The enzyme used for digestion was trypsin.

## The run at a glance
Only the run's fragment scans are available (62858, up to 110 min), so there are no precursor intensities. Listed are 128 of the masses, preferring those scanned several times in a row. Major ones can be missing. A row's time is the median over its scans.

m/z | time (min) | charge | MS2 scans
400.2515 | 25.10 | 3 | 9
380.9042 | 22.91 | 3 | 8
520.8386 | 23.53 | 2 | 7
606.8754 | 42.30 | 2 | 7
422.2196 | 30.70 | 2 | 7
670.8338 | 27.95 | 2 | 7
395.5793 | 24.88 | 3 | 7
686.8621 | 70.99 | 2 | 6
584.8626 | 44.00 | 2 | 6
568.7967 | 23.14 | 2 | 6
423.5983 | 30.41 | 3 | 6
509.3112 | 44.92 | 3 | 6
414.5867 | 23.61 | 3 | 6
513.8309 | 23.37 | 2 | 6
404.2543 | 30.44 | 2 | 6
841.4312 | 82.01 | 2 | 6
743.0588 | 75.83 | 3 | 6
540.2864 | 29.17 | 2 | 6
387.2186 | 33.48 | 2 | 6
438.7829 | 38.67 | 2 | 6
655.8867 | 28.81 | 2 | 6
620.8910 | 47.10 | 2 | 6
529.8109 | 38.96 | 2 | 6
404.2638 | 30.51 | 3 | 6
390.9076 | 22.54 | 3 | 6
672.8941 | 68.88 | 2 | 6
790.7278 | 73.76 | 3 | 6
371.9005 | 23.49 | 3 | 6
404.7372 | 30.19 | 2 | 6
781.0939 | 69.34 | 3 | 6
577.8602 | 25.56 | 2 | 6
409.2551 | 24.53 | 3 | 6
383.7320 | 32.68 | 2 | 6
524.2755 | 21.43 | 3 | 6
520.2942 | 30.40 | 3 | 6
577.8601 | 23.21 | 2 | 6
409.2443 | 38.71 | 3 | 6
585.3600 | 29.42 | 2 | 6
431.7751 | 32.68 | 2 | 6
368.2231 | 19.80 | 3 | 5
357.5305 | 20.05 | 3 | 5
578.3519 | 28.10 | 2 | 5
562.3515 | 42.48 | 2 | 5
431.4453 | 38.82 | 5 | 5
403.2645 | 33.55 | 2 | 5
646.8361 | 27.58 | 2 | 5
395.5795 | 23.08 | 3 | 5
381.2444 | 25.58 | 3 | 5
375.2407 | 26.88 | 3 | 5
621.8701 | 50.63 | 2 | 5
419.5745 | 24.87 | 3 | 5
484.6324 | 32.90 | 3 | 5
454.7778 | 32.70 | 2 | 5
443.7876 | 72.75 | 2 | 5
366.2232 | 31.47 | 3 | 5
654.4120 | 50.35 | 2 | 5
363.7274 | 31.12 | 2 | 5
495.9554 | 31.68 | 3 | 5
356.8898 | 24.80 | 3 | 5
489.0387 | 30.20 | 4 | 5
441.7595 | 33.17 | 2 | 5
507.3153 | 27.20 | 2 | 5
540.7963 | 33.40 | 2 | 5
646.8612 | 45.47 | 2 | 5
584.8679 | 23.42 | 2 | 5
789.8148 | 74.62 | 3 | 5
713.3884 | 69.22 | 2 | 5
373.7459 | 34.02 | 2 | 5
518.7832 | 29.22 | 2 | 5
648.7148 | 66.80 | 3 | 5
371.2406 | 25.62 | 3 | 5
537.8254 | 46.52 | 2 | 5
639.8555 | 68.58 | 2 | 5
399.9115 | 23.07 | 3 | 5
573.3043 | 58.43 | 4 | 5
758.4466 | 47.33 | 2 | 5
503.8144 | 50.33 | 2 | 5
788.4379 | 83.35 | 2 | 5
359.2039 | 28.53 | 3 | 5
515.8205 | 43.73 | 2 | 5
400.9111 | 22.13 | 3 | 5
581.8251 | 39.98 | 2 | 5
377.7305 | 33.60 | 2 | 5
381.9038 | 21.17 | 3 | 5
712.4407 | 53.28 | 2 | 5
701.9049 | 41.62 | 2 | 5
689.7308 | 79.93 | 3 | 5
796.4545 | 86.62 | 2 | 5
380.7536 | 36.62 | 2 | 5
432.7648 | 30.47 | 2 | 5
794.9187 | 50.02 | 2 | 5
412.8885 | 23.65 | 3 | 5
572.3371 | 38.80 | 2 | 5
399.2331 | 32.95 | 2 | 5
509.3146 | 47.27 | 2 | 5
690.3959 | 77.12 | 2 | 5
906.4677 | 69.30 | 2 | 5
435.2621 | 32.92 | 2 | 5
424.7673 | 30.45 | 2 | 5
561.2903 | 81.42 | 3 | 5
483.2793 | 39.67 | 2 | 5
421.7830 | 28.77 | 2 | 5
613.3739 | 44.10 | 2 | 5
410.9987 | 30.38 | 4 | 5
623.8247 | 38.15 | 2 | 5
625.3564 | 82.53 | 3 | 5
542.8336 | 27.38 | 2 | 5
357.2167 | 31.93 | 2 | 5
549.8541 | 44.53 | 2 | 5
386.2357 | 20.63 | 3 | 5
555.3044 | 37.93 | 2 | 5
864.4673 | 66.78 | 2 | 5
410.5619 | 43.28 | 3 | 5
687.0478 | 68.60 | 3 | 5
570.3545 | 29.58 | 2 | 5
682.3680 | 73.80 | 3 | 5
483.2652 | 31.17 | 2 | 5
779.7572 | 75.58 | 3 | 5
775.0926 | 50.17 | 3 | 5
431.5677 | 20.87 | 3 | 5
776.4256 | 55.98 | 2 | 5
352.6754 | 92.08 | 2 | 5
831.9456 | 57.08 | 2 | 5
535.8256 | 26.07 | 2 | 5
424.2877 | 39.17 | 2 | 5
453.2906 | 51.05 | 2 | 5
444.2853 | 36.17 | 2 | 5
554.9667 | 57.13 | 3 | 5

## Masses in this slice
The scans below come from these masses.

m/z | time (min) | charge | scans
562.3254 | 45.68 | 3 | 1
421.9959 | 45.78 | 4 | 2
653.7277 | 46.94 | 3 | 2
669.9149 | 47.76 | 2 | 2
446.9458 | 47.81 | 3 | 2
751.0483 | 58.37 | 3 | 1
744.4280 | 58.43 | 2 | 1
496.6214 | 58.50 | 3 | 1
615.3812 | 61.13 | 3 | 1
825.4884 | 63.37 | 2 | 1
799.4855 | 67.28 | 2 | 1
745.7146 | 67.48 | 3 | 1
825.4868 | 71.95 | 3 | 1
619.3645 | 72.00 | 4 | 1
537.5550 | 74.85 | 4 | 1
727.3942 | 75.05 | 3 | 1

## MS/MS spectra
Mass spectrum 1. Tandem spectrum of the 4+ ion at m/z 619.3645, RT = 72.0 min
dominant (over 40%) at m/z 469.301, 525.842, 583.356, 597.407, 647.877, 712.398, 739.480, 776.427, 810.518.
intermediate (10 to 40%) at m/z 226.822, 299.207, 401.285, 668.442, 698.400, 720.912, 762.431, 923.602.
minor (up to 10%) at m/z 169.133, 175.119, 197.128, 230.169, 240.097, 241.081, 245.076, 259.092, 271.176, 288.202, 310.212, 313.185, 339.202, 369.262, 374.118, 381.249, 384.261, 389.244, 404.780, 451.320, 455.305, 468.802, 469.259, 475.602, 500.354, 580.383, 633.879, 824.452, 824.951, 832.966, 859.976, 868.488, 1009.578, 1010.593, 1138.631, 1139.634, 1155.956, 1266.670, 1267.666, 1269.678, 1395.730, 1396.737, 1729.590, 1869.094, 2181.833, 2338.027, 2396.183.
Best match: [TMTpro]-K[TMTpro]AEIDEEQLAAAPVIIR
Reliability: confident
Marked peaks:
y1 175.119
y2 288.202
y3 401.285
y4 500.354
y5 597.407
y5++ 299.207
y6 668.442
y7 739.480
y8 810.518
y9 923.602
b1++ 369.262
b2++ 404.780
b3++ 469.301
b4++ 525.842
b5++ 583.356
b6++ 647.877
b7++ 712.398
b8++ 776.427
b9++ 832.966
b10++ 868.488
y2-NH3 271.176
y3-NH3 384.261
y5-NH3 580.383
y15-H2O++ 824.951
b9-NH3++ 824.452
b10-NH3++ 859.976
int PV-CO 169.133
int PV 197.128
int EE-H2O 241.081
int DE 245.076
int EE 259.092
int PVI 310.212
int QLA 313.185
int AAPV 339.202
int DEE 374.118
int APVI 381.249

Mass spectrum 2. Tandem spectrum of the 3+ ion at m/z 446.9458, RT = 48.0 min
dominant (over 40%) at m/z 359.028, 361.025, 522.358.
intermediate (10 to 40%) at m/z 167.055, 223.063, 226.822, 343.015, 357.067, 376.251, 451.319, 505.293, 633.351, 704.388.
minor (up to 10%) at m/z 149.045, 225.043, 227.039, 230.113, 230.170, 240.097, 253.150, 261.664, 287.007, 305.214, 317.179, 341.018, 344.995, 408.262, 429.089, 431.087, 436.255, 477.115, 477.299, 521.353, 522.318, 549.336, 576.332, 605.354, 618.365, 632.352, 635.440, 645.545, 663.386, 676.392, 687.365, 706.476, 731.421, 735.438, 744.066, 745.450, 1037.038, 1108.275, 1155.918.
Best match: [TMTpro]-AEQALAK[TMTpro]
Reliability: confident
Marked peaks:
y1 451.319
y2 522.358
y3 635.440
y4 706.476
b1 376.251
b2 505.293
b3 633.351
b4 704.388
b4-NH3 687.365
a2 477.299
a3 605.354
a4 676.392
intact tag 305.214

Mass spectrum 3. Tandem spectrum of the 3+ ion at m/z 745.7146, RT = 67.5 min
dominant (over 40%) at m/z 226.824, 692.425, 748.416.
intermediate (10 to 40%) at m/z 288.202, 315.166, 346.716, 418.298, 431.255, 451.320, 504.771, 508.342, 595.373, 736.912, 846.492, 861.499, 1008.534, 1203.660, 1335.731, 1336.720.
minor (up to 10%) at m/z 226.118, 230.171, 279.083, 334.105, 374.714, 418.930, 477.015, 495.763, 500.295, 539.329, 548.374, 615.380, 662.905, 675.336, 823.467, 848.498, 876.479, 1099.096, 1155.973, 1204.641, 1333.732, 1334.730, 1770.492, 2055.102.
Best match: [TMTpro]-IAGSDIM[Oxidation]MSDAMPSGK[TMTpro]
Reliability: confident
Marked peaks:
y1 451.320
y2 508.342
y3 595.373
y4 692.425
y4++ 346.716
y5 823.467
b1 418.298
b5 748.416
b6 861.499
b7 1008.534
b4-H2O 615.380
int M[Oxidation]M 279.083
int MSD 334.105

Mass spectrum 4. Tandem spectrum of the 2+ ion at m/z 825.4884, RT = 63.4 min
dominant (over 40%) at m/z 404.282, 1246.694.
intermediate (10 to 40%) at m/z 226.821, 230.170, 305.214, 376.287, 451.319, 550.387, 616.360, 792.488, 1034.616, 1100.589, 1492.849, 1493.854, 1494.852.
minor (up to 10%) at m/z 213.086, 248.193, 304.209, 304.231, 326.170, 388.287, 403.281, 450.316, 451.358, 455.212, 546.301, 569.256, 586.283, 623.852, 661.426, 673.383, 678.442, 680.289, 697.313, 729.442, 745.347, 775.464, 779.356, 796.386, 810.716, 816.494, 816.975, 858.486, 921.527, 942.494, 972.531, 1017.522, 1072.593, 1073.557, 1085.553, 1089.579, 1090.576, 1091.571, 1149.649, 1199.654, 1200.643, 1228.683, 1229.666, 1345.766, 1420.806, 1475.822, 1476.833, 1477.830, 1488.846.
Best match: [TMTpro]-VPDLENQVK[TMTpro]
Reliability: confident
Marked peaks:
y1 451.319
y2 550.387
y3 678.442
y4 792.488
y5 921.527
y6 1034.616
y7 1149.649
y8 1246.694
y8++ 623.852
b1 404.282
b3 616.360
b4 729.442
b5 858.486
b6 972.531
b7 1100.589
b8 1199.654
y3-NH3 661.426
y4-NH3 775.464
y8-H2O 1228.683
y8-NH3 1229.666
a1 376.287
a7 1072.593
prec-NH3++ 816.975
int PD 213.086
int PDL 326.170
int PDLE 455.212
int PDLEN 569.256
int PDLENQ 697.313
intact tag 305.214

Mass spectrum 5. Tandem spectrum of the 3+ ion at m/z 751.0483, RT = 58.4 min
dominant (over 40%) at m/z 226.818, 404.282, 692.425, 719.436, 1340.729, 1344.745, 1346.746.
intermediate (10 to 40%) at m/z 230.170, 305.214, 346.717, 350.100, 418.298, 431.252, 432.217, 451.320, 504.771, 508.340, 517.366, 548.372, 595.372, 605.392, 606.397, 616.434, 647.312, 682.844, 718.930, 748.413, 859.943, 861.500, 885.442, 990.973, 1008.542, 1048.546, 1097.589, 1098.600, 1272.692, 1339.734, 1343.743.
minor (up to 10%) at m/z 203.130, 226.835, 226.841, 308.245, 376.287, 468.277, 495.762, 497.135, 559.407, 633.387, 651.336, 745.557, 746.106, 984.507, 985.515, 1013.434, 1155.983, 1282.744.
Relative to scan 3, the neutral mass is about 16.00 Da heavier. The peaks in common include that scan's b5, b6, b7, y1, y2, y3, y4 and y4++.
Best match: [TMTpro]-IAGSDIM[Oxidation]MSDAM[Oxidation]PSGK[TMTpro]
Reliability: tentative
Lower-ranked matches: [TMTpro]-IAGSDIM[Oxidation]M[Oxidation]SDAMPSGK[TMTpro] [tentative]
Same sequence; the site is what is uncertain.
Marked peaks for the leading candidate:
y1 451.320
y2 508.340
y3 595.372
y4 692.425
y4++ 346.717
b1 418.298
b4 633.387
b5 748.413
b6 861.500
b7 1008.542
a4 605.392
intact tag 305.214
Probable co-eluting peptide: [TMTpro]-VIVPVQEGAER (2+, m/z 750.94): y4 432.217, b2 517.366, b3 616.434, y8 885.442, y9 984.507, y10 1097.589

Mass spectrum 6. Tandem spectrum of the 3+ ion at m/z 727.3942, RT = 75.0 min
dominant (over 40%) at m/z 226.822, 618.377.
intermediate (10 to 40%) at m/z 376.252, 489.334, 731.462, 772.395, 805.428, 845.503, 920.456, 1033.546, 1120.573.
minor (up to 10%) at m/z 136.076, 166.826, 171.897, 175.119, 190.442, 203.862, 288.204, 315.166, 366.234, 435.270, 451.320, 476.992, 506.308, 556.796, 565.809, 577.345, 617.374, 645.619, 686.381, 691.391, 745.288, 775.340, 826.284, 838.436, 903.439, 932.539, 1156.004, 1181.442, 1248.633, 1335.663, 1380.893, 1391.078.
Best match: [TMTpro]-ALEINSQSLDNNAAFIR
Reliability: confident
Marked peaks:
y1 175.119
y2 288.204
y3 435.270
y4 506.308
y5 577.345
y6 691.391
y7 805.428
y8 920.456
y9 1033.546
y10 1120.573
y11 1248.633
y12 1335.663
b1 376.252
b2 489.334
b3 618.377
b4 731.462
b5 845.503
b6 932.539
y8-NH3 903.439
int INS 315.166

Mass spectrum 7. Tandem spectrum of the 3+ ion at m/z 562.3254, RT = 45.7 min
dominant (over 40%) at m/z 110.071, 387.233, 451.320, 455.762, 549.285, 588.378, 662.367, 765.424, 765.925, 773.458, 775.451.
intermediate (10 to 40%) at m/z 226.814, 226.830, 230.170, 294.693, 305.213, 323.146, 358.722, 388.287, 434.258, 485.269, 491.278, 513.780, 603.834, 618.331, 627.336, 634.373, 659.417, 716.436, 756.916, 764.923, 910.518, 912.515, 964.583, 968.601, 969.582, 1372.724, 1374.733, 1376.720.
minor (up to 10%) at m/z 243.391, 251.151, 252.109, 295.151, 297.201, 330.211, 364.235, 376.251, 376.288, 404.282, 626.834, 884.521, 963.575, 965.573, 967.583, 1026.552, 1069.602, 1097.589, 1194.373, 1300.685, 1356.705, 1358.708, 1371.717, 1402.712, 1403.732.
Best match: [TMTpro]-EDLLHGGAHK[TMTpro]
Reliability: confident
Marked peaks:
y1 451.320
y2 588.378
y2++ 294.693
y3 659.417
y3++ 330.211
y4 716.436
y4++ 358.722
y5 773.458
y5++ 387.233
y6 910.518
y6++ 455.762
b1 434.258
b2 549.285
b3 662.367
b4 775.451
b5 912.515
b6++ 485.269
b7 1026.552
b7++ 513.780
b8 1097.589
a3 634.373
a5 884.521
a8 1069.602
int LH 251.151
int HGG 252.109
int HGGA 323.146
int LLH 364.235
H immonium 110.071
intact tag 305.213

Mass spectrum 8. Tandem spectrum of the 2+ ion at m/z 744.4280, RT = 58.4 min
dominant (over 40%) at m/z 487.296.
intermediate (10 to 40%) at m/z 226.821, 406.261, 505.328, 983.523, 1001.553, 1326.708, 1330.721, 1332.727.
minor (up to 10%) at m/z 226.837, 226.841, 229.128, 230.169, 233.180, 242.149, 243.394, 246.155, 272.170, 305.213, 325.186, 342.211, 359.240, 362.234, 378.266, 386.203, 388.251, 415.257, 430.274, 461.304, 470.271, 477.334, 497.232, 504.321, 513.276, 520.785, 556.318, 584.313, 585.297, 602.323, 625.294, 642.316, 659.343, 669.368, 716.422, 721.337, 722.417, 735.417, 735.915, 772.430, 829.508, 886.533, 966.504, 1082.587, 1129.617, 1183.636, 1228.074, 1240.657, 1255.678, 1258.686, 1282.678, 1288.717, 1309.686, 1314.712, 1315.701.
Best match: [TMTpro]-TVPNLGN[Deamidated]GALAR
Reliability: confident
Marked peaks:
y2 246.155
y3 359.240
y4 430.274
y5 487.296
y6 602.323
y7 659.343
y8 772.430
y10 983.523
y11 1082.587
b1 406.261
b2 505.328
b4 716.422
b5 829.508
b6 886.533
b7 1001.553
b9 1129.617
y2-NH3 229.128
y3-NH3 342.211
y5-NH3 470.271
y6-NH3 585.297
y7-NH3 642.316
y10-NH3 966.504
a1 378.266
a2 477.334
prec-H2O++ 735.417
prec-NH3++ 735.915
int GAL 242.149
int PNL 325.186
int PNLGN[Deamidated] 497.232
intact tag 305.213

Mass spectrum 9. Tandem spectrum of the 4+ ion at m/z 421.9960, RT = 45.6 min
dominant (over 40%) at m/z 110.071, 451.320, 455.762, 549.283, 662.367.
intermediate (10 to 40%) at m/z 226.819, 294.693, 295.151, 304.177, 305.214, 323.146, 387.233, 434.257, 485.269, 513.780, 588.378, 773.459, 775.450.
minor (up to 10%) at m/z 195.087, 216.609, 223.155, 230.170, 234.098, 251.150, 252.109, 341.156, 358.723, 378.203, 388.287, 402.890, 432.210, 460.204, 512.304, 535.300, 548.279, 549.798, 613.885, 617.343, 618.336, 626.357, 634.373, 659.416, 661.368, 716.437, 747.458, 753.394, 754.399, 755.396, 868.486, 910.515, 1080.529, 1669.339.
Same neutral mass as scan 7, at another charge and at about the same time. Shared peaks include that scan's y2++, y3, y4, y4++, y5, y5++, y6 and y6++.
Best match: [TMTpro]-EDLLHGGAHK[TMTpro]
Reliability: confident
Marked peaks:
y1 451.320
y2 588.378
y2++ 294.693
y3 659.416
y4 716.437
y4++ 358.723
y5 773.459
y5++ 387.233
y6 910.515
y6++ 455.762
y6+++ 304.177
y7++ 512.304
y9++ 626.357
b1 434.257
b2 549.283
b3 662.367
b4 775.450
b6++ 485.269
b7++ 513.780
a3 634.373
a4 747.458
int HG 195.087
int LH-CO 223.155
int LH 251.150
int HGG 252.109
int HGGA 323.146
H immonium 110.071
intact tag 305.214

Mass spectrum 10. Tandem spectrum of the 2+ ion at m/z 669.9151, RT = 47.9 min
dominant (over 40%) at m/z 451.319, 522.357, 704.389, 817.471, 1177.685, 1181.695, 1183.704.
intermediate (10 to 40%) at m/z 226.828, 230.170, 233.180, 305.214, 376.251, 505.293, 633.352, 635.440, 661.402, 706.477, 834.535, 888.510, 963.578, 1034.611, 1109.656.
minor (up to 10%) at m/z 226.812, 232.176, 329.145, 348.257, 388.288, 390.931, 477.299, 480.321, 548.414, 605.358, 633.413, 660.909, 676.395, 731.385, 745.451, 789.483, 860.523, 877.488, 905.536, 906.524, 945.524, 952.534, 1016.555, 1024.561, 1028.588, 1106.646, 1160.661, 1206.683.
The same neutral mass as scan 2, in a different charge state and at about the same time. Recurring here: scan 2's b1, b2, b3, b4, y1, y2, y3 and y4.
Best match: [TMTpro]-AEQALAK[TMTpro]
Reliability: confident
Marked peaks:
y1 451.319
y2 522.357
y3 635.440
y4 706.477
y5 834.535
y6 963.578
b1 376.251
b2 505.293
b3 633.352
b4 704.389
b5 817.471
b6 888.510
a1 348.257
a2 477.299
a3 605.358
a4 676.395
a5 789.483
prec-H2O++ 660.909
prec-NH3++ 661.402
int EQA 329.145
intact tag 305.214

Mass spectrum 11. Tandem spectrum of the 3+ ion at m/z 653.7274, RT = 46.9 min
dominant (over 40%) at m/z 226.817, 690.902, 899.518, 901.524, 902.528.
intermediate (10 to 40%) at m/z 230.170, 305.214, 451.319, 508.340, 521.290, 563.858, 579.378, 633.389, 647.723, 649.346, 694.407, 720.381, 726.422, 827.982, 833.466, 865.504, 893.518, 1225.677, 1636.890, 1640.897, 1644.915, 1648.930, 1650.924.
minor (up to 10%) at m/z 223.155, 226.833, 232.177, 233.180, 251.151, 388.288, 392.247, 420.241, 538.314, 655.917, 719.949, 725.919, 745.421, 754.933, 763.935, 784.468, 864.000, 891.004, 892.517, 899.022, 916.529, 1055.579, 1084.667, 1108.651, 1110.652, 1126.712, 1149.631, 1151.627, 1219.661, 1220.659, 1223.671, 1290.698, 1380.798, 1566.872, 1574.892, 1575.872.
Best match: [TMTpro]-SEQAIK[TMTpro]DAGK[TMTpro]
Reliability: confident
Marked peaks:
y1 451.319
y2 508.340
y3 579.378
y4 694.407
y5 1126.712
y5++ 563.858
y7++ 655.917
y8++ 719.949
y9++ 784.468
b1 392.247
b2 521.290
b3 649.346
b4 720.381
b5 833.466
b6++ 633.389
b7 1380.798
b7++ 690.902
b8++ 726.422
b9++ 754.933
prec-H2O+++ 647.723
intact tag 305.214

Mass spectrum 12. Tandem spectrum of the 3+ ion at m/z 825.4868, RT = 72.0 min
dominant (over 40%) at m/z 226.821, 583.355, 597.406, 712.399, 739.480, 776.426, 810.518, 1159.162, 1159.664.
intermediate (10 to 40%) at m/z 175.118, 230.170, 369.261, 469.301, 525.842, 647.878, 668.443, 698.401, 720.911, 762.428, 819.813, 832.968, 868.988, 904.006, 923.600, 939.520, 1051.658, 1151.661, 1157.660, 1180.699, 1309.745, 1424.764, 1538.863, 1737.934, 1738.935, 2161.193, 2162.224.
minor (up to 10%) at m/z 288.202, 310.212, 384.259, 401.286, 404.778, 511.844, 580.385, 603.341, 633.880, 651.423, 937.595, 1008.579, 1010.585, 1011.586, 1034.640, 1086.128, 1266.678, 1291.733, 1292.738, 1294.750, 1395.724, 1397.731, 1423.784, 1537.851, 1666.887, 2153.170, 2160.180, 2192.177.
The same neutral mass as scan 1, in a different charge state and at about the same time. Shared peaks include that scan's y1, y2, y3, y5, y6, y7, y8 and y9.
Best match: [TMTpro]-K[TMTpro]AEIDEEQLAAAPVIIR
Reliability: confident
Marked peaks:
y1 175.118
y2 288.202
y3 401.286
y5 597.406
y6 668.443
y7 739.480
y8 810.518
y9 923.600
y10 1051.658
y11 1180.699
y12 1309.745
y13 1424.764
y14 1537.851
y15 1666.887
y16 1737.934
b1++ 369.261
b2++ 404.778
b3 937.595
b3++ 469.301
b4++ 525.842
b5++ 583.355
b6 1294.750
b6++ 647.878
b7 1423.784
b7++ 712.399
b8++ 776.426
b9++ 832.968
b11++ 904.006
b12++ 939.520
y3-NH3 384.259
y5-NH3 580.385
y6-NH3 651.423
y10-NH3 1034.640
y12-H2O 1291.733
prec-NH3+++ 819.813
int PVI 310.212
y12-H2O 13C 1292.738
y14 13C 1538.863
y16 13C 1738.935

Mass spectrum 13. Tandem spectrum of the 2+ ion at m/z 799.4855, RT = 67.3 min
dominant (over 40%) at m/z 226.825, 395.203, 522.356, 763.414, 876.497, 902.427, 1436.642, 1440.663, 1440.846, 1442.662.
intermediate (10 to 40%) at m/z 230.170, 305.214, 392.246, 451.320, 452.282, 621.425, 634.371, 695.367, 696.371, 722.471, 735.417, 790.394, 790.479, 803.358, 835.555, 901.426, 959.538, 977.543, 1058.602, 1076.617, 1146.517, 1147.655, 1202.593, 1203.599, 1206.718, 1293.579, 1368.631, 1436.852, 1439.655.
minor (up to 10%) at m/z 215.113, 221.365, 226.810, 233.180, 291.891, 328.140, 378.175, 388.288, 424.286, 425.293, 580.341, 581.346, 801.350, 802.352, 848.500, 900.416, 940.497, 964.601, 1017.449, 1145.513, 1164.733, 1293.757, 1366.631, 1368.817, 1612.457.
Best match: [TMTpro]-SLEEITVAK[TMTpro]
Reliability: confident
Marked peaks:
y1 451.320
y2 522.356
y3 621.425
y4 722.471
y5 835.555
y6 964.601
y8 1206.718
b1 392.246
b3 634.371
b4 763.414
b5 876.497
b6 977.543
b7 1076.617
b8 1147.655
b6-H2O 959.538
b7-H2O 1058.602
a4 735.417
a5 848.500
prec-H2O++ 790.479
intact tag 305.214
Probable co-eluting peptide: [TMTpro]-FQDVGSFDYGR (2+, m/z 797.89): y3 395.203, b2 580.341, b3 695.367, y7 801.350, y8 900.416

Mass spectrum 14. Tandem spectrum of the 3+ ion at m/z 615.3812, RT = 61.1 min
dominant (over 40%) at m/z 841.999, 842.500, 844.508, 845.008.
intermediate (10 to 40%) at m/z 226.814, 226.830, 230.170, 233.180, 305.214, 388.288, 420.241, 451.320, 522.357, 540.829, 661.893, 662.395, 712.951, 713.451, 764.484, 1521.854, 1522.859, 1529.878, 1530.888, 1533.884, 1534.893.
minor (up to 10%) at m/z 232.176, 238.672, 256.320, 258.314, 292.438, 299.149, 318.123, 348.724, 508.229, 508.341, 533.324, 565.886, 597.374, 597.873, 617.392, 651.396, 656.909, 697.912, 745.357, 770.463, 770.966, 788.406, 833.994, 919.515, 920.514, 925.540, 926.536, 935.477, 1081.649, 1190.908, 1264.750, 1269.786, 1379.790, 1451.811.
Best match: [TMTpro]-DLK[TMTpro]DLEAK[TMTpro]
Reliability: confident
Marked peaks:
y1 451.320
y2 522.357
y3 651.396
y4 764.484
y7++ 712.951
b1 420.241
b2 533.324
b4++ 540.829
b5++ 597.374
b6++ 661.893
intact tag 305.214
b5++ 13C 597.873
b6++ 13C 662.395
y7++ 13C 713.451

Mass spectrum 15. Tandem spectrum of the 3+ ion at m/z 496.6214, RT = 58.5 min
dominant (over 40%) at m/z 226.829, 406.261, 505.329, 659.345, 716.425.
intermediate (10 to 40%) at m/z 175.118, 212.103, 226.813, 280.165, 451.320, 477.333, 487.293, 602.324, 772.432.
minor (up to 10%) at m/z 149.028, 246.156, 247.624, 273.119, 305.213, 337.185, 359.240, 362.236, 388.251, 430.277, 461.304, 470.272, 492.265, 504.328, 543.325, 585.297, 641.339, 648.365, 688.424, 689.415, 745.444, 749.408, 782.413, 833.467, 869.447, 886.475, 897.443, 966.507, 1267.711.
The same neutral mass as scan 8, in a different charge state and at about the same time. The peaks in common include scan 8's b4, y2, y3, y4, y5, y6, y7 and y8.
Best match: [TMTpro]-TVPNLGN[Deamidated]GALAR
Reliability: confident
Marked peaks:
y1 175.118
y2 246.156
y3 359.240
y4 430.277
y5 487.293
y6 602.324
y7 659.345
y8 772.432
y9 886.475
y10++ 492.265
b1 406.261
b2 505.329
b4 716.425
y5-NH3 470.272
y6-NH3 585.297
y9-NH3 869.447
y10-NH3 966.507
a2 477.333
int PN 212.103
intact tag 305.213

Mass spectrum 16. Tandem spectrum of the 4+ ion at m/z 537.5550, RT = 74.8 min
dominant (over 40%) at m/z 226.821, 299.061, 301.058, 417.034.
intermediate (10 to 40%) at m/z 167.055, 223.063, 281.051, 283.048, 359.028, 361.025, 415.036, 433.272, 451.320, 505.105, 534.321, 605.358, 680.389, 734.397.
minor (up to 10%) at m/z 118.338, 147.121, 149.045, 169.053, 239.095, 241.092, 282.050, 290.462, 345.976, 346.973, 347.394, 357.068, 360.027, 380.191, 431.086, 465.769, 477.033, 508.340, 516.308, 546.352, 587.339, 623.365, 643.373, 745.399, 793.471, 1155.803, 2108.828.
Best match: [TMTpro]-GATAEQLLEHLGN[Deamidated]GK[TMTpro]
Reliability: confident
Marked peaks:
y1 451.320
y2 508.340
y3 623.365
y4 680.389
y5 793.471
y6++ 465.769
y9++ 643.373
b2 433.272
b3 534.321
b4 605.358
b5 734.397
b3-H2O 516.308

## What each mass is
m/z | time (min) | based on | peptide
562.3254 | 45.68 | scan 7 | [TMTpro]-EDLLHGGAHK[TMTpro]
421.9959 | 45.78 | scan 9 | [TMTpro]-EDLLHGGAHK[TMTpro]
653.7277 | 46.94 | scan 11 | [TMTpro]-SEQAIK[TMTpro]DAGK[TMTpro]
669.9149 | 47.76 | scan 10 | [TMTpro]-AEQALAK[TMTpro]
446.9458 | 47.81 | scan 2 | [TMTpro]-AEQALAK[TMTpro]
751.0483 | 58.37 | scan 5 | [TMTpro]-IAGSDIM[Oxidation]MSDAM[Oxidation]PSGK[TMTpro] (site uncertain)
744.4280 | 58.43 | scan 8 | [TMTpro]-TVPNLGN[Deamidated]GALAR
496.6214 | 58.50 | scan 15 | [TMTpro]-TVPNLGN[Deamidated]GALAR
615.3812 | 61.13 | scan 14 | [TMTpro]-DLK[TMTpro]DLEAK[TMTpro]
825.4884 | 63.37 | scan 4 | [TMTpro]-VPDLENQVK[TMTpro]
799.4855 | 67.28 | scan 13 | [TMTpro]-SLEEITVAK[TMTpro]
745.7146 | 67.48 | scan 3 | [TMTpro]-IAGSDIM[Oxidation]MSDAMPSGK[TMTpro]
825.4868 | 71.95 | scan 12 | [TMTpro]-K[TMTpro]AEIDEEQLAAAPVIIR
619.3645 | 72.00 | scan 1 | [TMTpro]-K[TMTpro]AEIDEEQLAAAPVIIR
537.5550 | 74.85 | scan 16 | [TMTpro]-GATAEQLLEHLGN[Deamidated]GK[TMTpro]
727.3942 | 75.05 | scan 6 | [TMTpro]-ALEINSQSLDNNAAFIR